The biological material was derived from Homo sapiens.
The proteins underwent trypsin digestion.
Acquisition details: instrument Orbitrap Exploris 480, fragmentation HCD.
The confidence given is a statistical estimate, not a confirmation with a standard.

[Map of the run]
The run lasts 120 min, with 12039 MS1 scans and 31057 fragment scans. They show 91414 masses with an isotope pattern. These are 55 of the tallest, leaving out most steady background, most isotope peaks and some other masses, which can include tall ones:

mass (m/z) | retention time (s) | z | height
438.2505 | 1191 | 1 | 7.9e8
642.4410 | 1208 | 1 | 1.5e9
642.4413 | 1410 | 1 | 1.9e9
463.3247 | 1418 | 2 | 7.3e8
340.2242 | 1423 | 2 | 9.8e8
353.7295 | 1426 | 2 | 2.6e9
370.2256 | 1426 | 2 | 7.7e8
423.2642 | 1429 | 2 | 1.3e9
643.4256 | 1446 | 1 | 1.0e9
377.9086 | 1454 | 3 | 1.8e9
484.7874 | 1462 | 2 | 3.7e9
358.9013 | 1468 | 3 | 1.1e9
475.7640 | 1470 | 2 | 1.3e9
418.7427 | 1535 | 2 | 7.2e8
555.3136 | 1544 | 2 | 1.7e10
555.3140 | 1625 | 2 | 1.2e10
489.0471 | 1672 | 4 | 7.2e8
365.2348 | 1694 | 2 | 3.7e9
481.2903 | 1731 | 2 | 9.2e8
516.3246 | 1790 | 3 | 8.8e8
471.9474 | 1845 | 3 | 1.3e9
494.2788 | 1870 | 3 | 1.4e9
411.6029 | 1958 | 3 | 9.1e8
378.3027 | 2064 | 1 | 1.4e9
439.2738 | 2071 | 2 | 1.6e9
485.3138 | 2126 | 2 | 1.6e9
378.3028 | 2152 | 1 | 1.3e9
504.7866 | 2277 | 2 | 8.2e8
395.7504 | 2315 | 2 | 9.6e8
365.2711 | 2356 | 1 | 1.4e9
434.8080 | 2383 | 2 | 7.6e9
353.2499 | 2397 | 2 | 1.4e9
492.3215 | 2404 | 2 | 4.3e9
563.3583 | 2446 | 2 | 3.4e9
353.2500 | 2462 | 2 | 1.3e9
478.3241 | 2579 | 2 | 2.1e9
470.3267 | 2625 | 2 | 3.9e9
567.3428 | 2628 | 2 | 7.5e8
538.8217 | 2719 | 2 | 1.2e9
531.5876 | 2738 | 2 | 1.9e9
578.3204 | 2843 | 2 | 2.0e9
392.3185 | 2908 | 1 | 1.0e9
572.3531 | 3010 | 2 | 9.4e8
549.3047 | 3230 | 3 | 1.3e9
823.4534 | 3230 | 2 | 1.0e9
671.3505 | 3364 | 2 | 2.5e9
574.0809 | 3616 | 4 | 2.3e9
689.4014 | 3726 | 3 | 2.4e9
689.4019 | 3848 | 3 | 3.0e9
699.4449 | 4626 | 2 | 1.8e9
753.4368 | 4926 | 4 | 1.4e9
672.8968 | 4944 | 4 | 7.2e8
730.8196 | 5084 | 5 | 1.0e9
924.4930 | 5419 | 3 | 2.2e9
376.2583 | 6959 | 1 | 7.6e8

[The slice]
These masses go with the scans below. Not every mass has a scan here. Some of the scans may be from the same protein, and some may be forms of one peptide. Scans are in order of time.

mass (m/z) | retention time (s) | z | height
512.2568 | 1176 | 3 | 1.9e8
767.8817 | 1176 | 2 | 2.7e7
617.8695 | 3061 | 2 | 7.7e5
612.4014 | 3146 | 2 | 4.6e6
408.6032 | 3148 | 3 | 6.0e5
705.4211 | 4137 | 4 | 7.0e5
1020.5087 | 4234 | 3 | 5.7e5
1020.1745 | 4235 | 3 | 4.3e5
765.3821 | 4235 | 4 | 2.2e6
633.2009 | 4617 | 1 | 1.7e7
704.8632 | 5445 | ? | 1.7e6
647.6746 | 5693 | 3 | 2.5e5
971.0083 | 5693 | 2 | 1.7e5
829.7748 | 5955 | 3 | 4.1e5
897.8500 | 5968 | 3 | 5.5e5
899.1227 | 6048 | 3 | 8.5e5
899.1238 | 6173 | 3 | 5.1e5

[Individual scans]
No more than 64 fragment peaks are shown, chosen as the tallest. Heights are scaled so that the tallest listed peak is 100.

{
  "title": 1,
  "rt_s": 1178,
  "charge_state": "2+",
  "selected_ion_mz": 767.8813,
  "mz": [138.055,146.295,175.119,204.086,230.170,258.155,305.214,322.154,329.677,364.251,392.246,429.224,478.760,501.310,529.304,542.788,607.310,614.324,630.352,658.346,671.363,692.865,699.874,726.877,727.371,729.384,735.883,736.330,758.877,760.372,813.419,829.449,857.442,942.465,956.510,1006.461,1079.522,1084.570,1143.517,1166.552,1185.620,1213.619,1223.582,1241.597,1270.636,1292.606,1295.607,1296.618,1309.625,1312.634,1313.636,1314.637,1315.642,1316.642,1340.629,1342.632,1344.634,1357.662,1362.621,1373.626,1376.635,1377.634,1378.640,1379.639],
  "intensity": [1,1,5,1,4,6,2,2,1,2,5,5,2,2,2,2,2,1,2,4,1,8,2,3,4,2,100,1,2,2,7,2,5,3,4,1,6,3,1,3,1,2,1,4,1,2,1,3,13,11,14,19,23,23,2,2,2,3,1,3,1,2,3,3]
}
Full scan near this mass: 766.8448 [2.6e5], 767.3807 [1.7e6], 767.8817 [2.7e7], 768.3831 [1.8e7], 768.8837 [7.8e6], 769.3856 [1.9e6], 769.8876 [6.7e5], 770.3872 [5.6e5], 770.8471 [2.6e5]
Ranked matches:
* [+304.2071]-SHEAQVQEM[+15.9949]R (confidence 0.99)
Peaks accounted for: 175.119 = y1+ +R, 322.154 = y2+ +M[+15.9949], 1006.461 = y8+, 1143.517 = y9+ +H, 392.246 = b1+ +[+304.2071]-S, 529.304 = b2+ +H, 658.346 = b3+ +E, 729.384 = b4+ +A, 857.442 = b5+ +Q, 429.224 = b5++, 956.510 = b6+ +V, 478.760 = b6++, 1084.570 = b7+ +Q, 542.788 = b7++, 1213.619 = b8+ +E, 607.310 = b8++, 258.155 = y2-CH4SO+, 614.324 = y5-CH4SO+, 813.419 = y7-CH4SO+, 942.465 = y8-CH4SO+, 1079.522 = y9-CH4SO+, 1342.632 = b9-H2O+, 364.251 = a1+, 501.310 = a2+, 630.352 = a3+, 829.449 = a5+, 1185.620 = a8+, 735.883 = precursor-CH4SO++, 758.877 = precursor-H2O++, 305.214 = whole tag

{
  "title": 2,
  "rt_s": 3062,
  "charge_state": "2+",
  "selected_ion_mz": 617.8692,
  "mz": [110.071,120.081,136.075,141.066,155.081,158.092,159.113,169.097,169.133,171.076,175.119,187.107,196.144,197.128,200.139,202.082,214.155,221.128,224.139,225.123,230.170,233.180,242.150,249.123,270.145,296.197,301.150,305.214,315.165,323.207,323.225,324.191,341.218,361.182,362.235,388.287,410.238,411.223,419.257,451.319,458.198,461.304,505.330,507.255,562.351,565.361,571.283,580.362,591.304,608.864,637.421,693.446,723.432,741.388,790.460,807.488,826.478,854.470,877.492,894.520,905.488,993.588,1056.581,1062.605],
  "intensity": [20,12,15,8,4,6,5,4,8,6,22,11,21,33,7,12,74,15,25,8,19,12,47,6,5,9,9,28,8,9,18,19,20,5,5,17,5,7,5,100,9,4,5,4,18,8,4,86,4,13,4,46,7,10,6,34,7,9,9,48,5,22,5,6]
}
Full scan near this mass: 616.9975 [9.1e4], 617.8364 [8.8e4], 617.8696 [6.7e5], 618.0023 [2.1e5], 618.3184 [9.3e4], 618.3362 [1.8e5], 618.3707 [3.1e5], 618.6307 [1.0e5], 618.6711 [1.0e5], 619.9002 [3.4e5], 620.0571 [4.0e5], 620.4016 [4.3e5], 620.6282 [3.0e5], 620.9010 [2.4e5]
Ranked matches:
* QLVSNLEK[+304.2071] (confidence 0.99)
Peaks accounted for: 451.319 = y1+ +K[+304.2071], 580.362 = y2+ +E, 693.446 = y3+ +L, 807.488 = y4+ +N, 894.520 = y5+ +S, 993.588 = y6+ +V, 242.150 = b2+ +QL, 341.218 = b3+ +V, 562.351 = y2-H2O+, 790.460 = y4-NH3+, 877.492 = y5-NH3+, 224.139 = b2-H2O+, 225.123 = b2-NH3+, 323.207 = b3-H2O+, 324.191 = b3-NH3+, 410.238 = b4-H2O+, 411.223 = b4-NH3+, 214.155 = a2+, 608.864 = precursor-H2O++, 159.113 = internal-VS-CO, 169.097 = internal-VS-H2O, 187.107 = internal-VS, 202.082 = internal-SN, 301.150 = internal-VSN, 315.165 = internal-SNL, 305.214 = whole tag

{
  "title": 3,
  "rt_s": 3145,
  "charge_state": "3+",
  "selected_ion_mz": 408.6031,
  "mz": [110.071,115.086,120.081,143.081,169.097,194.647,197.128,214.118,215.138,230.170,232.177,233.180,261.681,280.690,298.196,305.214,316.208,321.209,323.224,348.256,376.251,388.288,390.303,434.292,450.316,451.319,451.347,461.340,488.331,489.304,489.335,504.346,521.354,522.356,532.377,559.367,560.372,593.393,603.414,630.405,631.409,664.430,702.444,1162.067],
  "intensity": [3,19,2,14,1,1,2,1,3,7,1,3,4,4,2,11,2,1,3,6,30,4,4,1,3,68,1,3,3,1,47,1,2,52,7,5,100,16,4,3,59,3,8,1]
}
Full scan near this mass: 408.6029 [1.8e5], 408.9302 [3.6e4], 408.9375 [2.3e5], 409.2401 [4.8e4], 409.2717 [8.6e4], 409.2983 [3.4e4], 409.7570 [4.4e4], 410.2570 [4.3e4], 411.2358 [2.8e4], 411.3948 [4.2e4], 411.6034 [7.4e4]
Ranked matches:
* [+304.2071]-ALAAAAK[+304.2071] (confidence 0.99)
Peaks accounted for: 451.319 = y1+ +K[+304.2071], 522.356 = y2+ +A, 261.681 = y2++, 593.393 = y3+ +A, 664.430 = y4+ +A, 376.251 = b1+ +[+304.2071]-A, 489.335 = b2+ +L, 560.372 = b3+ +A, 631.409 = b4+ +A, 702.444 = b5+ +A, 434.292 = y1-NH3+, 504.346 = y2-H2O+, 348.256 = a1+, 461.340 = a2+, 532.377 = a3+, 603.414 = a4+, 115.086 = internal-AA-CO, 143.081 = internal-AA, 214.118 = internal-AAA, 305.214 = whole tag

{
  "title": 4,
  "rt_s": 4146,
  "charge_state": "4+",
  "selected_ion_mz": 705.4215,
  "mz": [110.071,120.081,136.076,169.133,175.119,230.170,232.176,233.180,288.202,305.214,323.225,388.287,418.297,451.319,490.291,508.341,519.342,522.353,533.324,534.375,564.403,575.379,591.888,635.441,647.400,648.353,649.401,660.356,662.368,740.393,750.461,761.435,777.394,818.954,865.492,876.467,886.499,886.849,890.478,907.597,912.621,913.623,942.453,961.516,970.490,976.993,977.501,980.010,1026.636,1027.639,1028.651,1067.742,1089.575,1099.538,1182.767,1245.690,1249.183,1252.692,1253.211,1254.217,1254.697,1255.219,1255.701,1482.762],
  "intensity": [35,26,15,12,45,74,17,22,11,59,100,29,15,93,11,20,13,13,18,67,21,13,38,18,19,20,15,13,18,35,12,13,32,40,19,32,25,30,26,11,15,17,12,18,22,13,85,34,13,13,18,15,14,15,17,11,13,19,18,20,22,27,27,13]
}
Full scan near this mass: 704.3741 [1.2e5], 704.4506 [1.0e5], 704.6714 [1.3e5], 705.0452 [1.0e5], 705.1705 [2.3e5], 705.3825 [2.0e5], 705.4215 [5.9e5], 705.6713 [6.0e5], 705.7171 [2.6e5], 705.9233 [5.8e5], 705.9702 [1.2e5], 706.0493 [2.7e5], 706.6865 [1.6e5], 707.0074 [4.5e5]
Ranked matches:
* [+304.2071]-LDDEIAQK[+304.2071]N[+0.9840]N[+0.9840]ALK[+304.2071]K[+304.2071] (confidence 0.98)
Peaks accounted for: 451.319 = y1+ +K[+304.2071], 1067.742 = y4+ +ALK[+304.2071], 534.375 = y4++, 1182.767 = y5+ +N[+0.9840], 591.888 = y5++, 649.401 = y6++ +N[+0.9840], 418.297 = b1+ +[+304.2071]-L, 533.324 = b2+ +D, 648.353 = b3+ +D, 777.394 = b4+ +E, 890.478 = b5+ +I, 961.516 = b6+ +A, 1089.575 = b7+ +Q, 761.435 = b8++ +K[+304.2071], 818.954 = b9++ +N[+0.9840], 876.467 = b10++ +N[+0.9840], 305.214 = whole tag

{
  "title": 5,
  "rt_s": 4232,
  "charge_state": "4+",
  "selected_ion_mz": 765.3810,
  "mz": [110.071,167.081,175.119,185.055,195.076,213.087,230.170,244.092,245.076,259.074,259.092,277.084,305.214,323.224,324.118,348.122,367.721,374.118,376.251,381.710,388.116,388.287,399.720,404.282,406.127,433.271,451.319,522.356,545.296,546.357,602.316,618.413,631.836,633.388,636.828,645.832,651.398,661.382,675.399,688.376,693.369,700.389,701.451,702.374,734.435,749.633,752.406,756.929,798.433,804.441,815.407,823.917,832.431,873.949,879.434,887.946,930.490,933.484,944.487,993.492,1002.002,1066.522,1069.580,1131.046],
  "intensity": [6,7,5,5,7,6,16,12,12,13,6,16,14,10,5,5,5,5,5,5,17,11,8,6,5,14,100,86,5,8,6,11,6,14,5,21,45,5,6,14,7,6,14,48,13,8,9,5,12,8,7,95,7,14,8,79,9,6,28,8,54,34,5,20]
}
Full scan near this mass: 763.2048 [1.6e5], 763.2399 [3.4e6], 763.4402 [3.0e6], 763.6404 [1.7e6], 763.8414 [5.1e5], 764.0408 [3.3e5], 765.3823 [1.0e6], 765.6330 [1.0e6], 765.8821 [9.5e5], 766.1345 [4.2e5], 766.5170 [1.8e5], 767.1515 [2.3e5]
Ranked matches:
* [+304.2071]-QLEEERNSLQDQLDEEM[+15.9949]EAK[+304.2071] (confidence 0.99)
Peaks accounted for: 451.319 = y1+ +K[+304.2071], 522.356 = y2+ +A, 651.398 = y3+ +E, 798.433 = y4+ +M[+15.9949], 399.720 = y4++, 433.271 = b1+ +[+304.2071]-Q, 546.357 = b2+ +L, 675.399 = b3+ +E, 804.441 = b4+ +E, 933.484 = b5+ +E, 545.296 = b6++ +R, 602.316 = b7++ +N, 645.832 = b8++ +S, 702.374 = b9++ +L, 823.917 = b11++ +QD, 887.946 = b12++ +Q, 944.487 = b13++ +L, 1002.002 = b14++ +D, 1066.522 = b15++ +E, 1131.046 = b16++ +E, 633.388 = y3-H2O+, 734.435 = y4-CH4SO+, 367.721 = y4-CH4SO++, 636.828 = b8-H2O++, 693.369 = b9-H2O++, 815.407 = b11-NH3++, 879.434 = b12-NH3++, 993.492 = b14-NH3++, 244.092 = internal-QD, 245.076 = internal-DE, 259.074 = internal-EM[+15.9949]-H2O, 259.092 = internal-EE, 277.084 = internal-EM[+15.9949], 348.122 = internal-M[+15.9949]EA, 374.118 = internal-DEE, 388.116 = internal-EEM[+15.9949]-H2O, 406.127 = internal-EEM[+15.9949], 305.214 = whole tag

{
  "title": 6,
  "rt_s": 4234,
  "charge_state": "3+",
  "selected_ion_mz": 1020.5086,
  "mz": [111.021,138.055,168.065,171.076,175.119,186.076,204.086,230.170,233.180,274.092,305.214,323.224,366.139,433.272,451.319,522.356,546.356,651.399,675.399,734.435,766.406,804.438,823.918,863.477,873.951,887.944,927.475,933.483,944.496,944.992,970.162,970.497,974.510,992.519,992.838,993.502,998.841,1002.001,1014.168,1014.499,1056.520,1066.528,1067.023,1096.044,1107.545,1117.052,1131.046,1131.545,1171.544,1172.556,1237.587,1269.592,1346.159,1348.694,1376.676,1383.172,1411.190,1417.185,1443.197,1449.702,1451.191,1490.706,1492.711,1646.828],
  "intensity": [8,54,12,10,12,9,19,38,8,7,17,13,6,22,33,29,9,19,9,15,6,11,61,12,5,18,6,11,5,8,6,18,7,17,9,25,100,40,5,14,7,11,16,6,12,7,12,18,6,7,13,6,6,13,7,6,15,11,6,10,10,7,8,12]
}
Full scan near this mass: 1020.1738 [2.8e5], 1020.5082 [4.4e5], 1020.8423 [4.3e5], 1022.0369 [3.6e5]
Ranked matches:
* [+304.2071]-QLEEERNSLQDQLDEEM[+15.9949]EAK[+304.2071] at M+1 (confidence 0.99)
Peaks accounted for: 451.319 = y1+ +K[+304.2071], 522.356 = y2+ +A, 651.399 = y3+ +E, 927.475 = y5+ +EM[+15.9949], 1056.520 = y6+ +E, 1171.544 = y7+ +D, 433.272 = b1+ +[+304.2071]-Q, 546.356 = b2+ +L, 675.399 = b3+ +E, 804.438 = b4+ +E, 933.483 = b5+ +E, 766.406 = b10++, 1646.828 = b11+ +D, 823.918 = b11++, 887.944 = b12++ +Q, 944.496 = b13++ +L, 1002.001 = b14++ +D, 1066.528 = b15++ +E, 1131.046 = b16++ +E, 734.435 = y4-CH4SO+, 863.477 = y5-CH4SO+, 992.519 = y6-CH4SO+, 1107.545 = y7-CH4SO+, 1348.694 = y9-CH4SO+, 998.841 = precursor-CH4SO+++, 1014.168 = precursor-H2O+++, 1014.499 = precursor-NH3+++, 305.214 = whole tag, 944.992 = b13++ 13C, 1067.023 = b15++ 13C, 1131.545 = b16++ 13C, 1172.556 = y7+ 13C

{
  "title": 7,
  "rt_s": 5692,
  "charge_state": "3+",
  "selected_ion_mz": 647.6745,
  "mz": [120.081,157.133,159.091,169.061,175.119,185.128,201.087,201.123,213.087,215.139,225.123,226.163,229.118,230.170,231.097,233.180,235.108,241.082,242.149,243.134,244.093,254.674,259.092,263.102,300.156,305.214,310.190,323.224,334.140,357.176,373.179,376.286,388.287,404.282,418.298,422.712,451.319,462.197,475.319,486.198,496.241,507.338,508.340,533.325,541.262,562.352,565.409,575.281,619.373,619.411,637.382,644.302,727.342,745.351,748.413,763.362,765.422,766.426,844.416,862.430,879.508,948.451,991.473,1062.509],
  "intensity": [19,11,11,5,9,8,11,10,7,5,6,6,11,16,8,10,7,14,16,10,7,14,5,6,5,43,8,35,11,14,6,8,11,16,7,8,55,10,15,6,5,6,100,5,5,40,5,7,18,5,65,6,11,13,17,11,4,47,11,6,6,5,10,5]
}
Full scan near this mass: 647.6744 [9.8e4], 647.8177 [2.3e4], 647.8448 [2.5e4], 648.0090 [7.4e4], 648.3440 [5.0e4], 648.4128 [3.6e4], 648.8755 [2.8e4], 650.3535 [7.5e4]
Ranked matches:
* LQDFASTVEALEEGK[+304.2071] (confidence 0.99)
Peaks accounted for: 451.319 = y1+ +K[+304.2071], 226.163 = y1++, 508.340 = y2+ +G, 254.674 = y2++, 637.382 = y3+ +E, 766.426 = y4+ +E, 879.508 = y5+ +L, 242.149 = b2+ +LQ, 357.176 = b3+ +D, 575.281 = b5+ +FA, 763.362 = b7+ +ST, 862.430 = b8+ +V, 991.473 = b9+ +E, 1062.509 = b10+ +A, 619.373 = y3-H2O+, 310.190 = y3-H2O++, 748.413 = y4-H2O+, 225.123 = b2-NH3+, 644.302 = b6-H2O+, 745.351 = b7-H2O+, 844.416 = b8-H2O+, 157.133 = internal-AL-CO, 185.128 = internal-AL, 201.087 = internal-EA, 201.123 = internal-TV, 215.139 = internal-LE-CO, 229.118 = internal-VE, 231.097 = internal-EE-CO, 235.108 = internal-DF-CO, 241.082 = internal-EE-H2O, 243.134 = internal-LE, 244.093 = internal-QD, 259.092 = internal-EE, 263.102 = internal-DF, 300.156 = internal-VEA, 334.140 = internal-DFA, 462.197 = internal-QDFA, 120.081 = F immonium, 305.214 = whole tag

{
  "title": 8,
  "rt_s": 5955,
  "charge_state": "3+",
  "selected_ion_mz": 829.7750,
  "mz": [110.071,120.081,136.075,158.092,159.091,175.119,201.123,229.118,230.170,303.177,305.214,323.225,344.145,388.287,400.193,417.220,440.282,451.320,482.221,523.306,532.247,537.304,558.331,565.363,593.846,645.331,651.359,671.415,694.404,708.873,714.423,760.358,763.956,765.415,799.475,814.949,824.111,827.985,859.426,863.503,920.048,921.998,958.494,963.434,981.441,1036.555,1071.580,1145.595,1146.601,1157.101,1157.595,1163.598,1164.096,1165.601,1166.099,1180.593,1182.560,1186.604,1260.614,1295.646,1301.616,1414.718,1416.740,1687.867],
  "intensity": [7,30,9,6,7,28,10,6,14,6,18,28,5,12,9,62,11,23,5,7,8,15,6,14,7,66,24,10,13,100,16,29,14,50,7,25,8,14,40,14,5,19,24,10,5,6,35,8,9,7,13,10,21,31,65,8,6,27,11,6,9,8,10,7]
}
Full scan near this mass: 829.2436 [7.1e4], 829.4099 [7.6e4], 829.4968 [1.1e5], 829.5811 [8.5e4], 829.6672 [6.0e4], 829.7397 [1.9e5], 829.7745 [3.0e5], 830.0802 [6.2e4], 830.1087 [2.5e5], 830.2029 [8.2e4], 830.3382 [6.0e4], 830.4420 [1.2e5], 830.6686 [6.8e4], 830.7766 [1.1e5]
Ranked matches:
* [+304.2071]-NRLQQELDDLVVDLDNQR (confidence 0.99)
Peaks accounted for: 175.119 = y1+ +R, 303.177 = y2+ +Q, 417.220 = y3+ +N, 532.247 = y4+ +D, 645.331 = y5+ +L, 760.358 = y6+ +D, 859.426 = y7+ +V, 958.494 = y8+ +V, 1071.580 = y9+ +L, 1186.604 = y10+ +D, 1414.718 = y12+ +LD, 537.304 = b6++, 593.846 = b7++ +L, 651.359 = b8++ +D, 1416.740 = b9+ +D, 708.873 = b9++, 765.415 = b10++ +L, 814.949 = b11++ +V, 921.998 = b13++ +VD, 1157.101 = b17++, 158.092 = y1-NH3+, 400.193 = y3-NH3+, 558.331 = b2-NH3+, 671.415 = b3-NH3+, 799.475 = b4-NH3+, 201.123 = internal-LD-CO, 229.118 = internal-LD, 344.145 = internal-LDD, 305.214 = whole tag, 1157.595 = b17++ 13C

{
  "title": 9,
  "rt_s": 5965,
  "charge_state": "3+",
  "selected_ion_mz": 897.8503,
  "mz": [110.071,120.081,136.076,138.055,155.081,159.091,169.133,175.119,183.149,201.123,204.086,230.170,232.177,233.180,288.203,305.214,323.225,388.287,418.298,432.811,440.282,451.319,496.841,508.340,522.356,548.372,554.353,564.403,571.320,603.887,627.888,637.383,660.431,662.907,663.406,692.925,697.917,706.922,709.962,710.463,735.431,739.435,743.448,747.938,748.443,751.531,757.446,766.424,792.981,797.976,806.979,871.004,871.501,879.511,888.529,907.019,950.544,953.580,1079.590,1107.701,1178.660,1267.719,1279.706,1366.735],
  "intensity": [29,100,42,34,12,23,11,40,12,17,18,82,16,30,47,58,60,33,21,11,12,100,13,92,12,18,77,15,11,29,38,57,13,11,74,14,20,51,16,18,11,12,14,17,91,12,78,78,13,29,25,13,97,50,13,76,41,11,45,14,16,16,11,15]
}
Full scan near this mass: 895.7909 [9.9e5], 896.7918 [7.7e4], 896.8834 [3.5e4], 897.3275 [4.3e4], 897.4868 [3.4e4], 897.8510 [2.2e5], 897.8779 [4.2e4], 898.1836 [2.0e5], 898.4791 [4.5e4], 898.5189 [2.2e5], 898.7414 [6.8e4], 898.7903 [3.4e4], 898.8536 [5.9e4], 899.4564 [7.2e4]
Ranked matches: unknown

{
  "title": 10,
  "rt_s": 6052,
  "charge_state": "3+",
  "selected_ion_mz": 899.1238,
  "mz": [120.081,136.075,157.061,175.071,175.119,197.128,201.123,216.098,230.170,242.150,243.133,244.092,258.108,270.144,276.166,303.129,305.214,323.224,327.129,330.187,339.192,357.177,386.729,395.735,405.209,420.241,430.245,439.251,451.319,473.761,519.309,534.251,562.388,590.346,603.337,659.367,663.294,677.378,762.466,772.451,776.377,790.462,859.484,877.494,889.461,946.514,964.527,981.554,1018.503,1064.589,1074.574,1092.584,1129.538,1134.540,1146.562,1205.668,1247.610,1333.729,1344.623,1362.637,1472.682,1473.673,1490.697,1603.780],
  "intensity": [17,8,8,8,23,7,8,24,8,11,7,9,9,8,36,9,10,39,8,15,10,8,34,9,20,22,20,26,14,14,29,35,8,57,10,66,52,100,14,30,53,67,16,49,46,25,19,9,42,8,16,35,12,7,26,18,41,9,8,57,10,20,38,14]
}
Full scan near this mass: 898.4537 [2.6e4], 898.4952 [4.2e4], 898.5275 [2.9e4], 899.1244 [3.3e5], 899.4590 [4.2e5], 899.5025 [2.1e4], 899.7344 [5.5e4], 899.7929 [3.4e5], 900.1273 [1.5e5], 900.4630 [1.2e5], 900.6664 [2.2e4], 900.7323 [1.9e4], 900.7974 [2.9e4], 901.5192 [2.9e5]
Ranked matches:
* [+304.2071]-DVASLSSQLQDTQELLQ[+0.9840]EETR (confidence 0.99)
Peaks accounted for: 175.119 = y1+ +R, 276.166 = y2+ +T, 405.209 = y3+ +E, 534.251 = y4+ +E, 663.294 = y5+ +Q[+0.9840], 776.377 = y6+ +L, 889.461 = y7+ +L, 1018.503 = y8+ +E, 1146.562 = y9+ +Q, 1247.610 = y10+ +T, 1362.637 = y11+ +D, 1490.697 = y12+ +Q, 1603.780 = y13+ +L, 420.241 = b1+ +[+304.2071]-D, 519.309 = b2+ +V, 590.346 = b3+ +A, 677.378 = b4+ +S, 790.462 = b5+ +L, 877.494 = b6+ +S, 964.527 = b7+ +S, 1092.584 = b8+ +Q, 1205.668 = b9+ +L, 1333.729 = b10+ +Q, 1129.538 = y9-NH3+, 1344.623 = y11-H2O+, 1472.682 = y12-H2O+, 1473.673 = y12-NH3+, 659.367 = b4-H2O+, 772.451 = b5-H2O+, 859.484 = b6-H2O+, 946.514 = b7-H2O+, 1074.574 = b8-H2O+, 762.466 = a5+, 1064.589 = a8+, 157.061 = internal-SS-H2O, 175.071 = internal-SS, 201.123 = internal-SL, 216.098 = internal-SQ, 242.150 = internal-QL, 243.133 = internal-EL, 244.092 = internal-QD, 258.108 = internal-QE, 303.129 = internal-SSQ, 357.177 = internal-LQD, 305.214 = whole tag

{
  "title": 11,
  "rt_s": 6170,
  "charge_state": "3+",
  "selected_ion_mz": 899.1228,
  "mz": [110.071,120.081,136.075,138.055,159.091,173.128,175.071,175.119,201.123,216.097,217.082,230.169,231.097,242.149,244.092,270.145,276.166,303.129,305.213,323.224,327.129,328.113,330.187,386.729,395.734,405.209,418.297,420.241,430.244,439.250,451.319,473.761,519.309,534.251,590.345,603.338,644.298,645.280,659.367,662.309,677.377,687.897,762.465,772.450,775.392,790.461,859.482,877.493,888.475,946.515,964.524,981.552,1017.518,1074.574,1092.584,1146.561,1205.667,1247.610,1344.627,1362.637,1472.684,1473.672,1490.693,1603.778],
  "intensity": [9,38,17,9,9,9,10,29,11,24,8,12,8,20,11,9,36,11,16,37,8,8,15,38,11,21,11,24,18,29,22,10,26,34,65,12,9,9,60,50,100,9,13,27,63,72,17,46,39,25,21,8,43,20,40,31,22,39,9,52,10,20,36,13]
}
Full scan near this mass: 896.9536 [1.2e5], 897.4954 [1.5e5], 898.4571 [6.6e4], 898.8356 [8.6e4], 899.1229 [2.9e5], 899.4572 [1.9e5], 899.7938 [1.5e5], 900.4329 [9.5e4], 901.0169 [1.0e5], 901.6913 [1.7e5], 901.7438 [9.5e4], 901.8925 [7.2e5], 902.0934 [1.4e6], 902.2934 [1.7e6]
Same precursor as scan 10, but 2 min later. A modification may sit on another residue here, which would move the fragments between the two sites. Recurring here: scan 10's y2+, y3+, y4+, y9+, y10+, y11+, y12+ and y13+.
Ranked matches:
* [+304.2071]-DVASLSSQLQDTQ[+0.9840]ELLQEETR (confidence 0.99)
Peaks accounted for: 175.119 = y1+ +R, 276.166 = y2+ +T, 405.209 = y3+ +E, 534.251 = y4+ +E, 662.309 = y5+ +Q, 775.392 = y6+ +L, 888.475 = y7+ +L, 1017.518 = y8+ +E, 1146.561 = y9+ +Q[+0.9840], 1247.610 = y10+ +T, 1362.637 = y11+ +D, 1490.693 = y12+ +Q, 1603.778 = y13+ +L, 420.241 = b1+ +[+304.2071]-D, 519.309 = b2+ +V, 590.345 = b3+ +A, 677.377 = b4+ +S, 790.461 = b5+ +L, 877.493 = b6+ +S, 964.524 = b7+ +S, 1092.584 = b8+ +Q, 1205.667 = b9+ +L, 644.298 = y5-H2O+, 645.280 = y5-NH3+, 1344.627 = y11-H2O+, 1472.684 = y12-H2O+, 1473.672 = y12-NH3+, 659.367 = b4-H2O+, 772.450 = b5-H2O+, 859.482 = b6-H2O+, 946.515 = b7-H2O+, 1074.574 = b8-H2O+, 762.465 = a5+, 173.128 = internal-SL-CO, 175.071 = internal-SS, 201.123 = internal-SL, 216.097 = internal-SQ, 217.082 = internal-DT, 231.097 = internal-TQ[+0.9840], 242.149 = internal-QL, 244.092 = internal-QD, 303.129 = internal-SSQ, 305.213 = whole tag

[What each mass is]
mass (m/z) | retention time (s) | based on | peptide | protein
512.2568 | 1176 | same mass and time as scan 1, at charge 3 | [+304.2071]-SHEAQVQEM[+15.9949]R | MYH11
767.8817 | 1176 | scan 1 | [+304.2071]-SHEAQVQEM[+15.9949]R | MYH11
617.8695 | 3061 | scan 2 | QLVSNLEK[+304.2071] | MYH11
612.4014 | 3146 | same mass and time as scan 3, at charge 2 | [+304.2071]-ALAAAAK[+304.2071] | MYH11 (or a close relative)
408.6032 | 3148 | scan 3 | [+304.2071]-ALAAAAK[+304.2071] | MYH11 (or a close relative)
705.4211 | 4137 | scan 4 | [+304.2071]-LDDEIAQK[+304.2071]N[+0.9840]N[+0.9840]ALK[+304.2071]K[+304.2071] | MYH11
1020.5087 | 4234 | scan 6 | [+304.2071]-QLEEERNSLQDQLDEEM[+15.9949]EAK[+304.2071] at M+1 | MYH11
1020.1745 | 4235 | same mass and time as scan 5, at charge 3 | [+304.2071]-QLEEERNSLQDQLDEEM[+15.9949]EAK[+304.2071] | MYH11
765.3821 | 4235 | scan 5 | [+304.2071]-QLEEERNSLQDQLDEEM[+15.9949]EAK[+304.2071] | MYH11
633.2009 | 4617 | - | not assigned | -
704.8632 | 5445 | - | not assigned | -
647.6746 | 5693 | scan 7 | LQDFASTVEALEEGK[+304.2071] | MYH11
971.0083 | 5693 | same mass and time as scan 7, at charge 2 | LQDFASTVEALEEGK[+304.2071] | MYH11
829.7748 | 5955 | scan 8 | [+304.2071]-NRLQQELDDLVVDLDNQR | MYH11
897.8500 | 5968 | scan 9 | not assigned | -
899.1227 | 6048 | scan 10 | [+304.2071]-DVASLSSQLQDTQELLQ[+0.9840]EETR | MYH11
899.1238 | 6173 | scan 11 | [+304.2071]-DVASLSSQLQDTQ[+0.9840]ELLQEETR | MYH11

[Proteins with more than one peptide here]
- Scans 1, 2, 3, 4, 5, 6, 7, 8, 10 and 11: 8 peptides of Myosin-11 (MYH11, P35749). These scans cover residues 1099-1112, 1189-1198, 1309-1329, 1340-1359, 1380-1394, 1423-1448 and 1613-1619 of its 1972 residues. 1 of the peptides could also come from a close relative.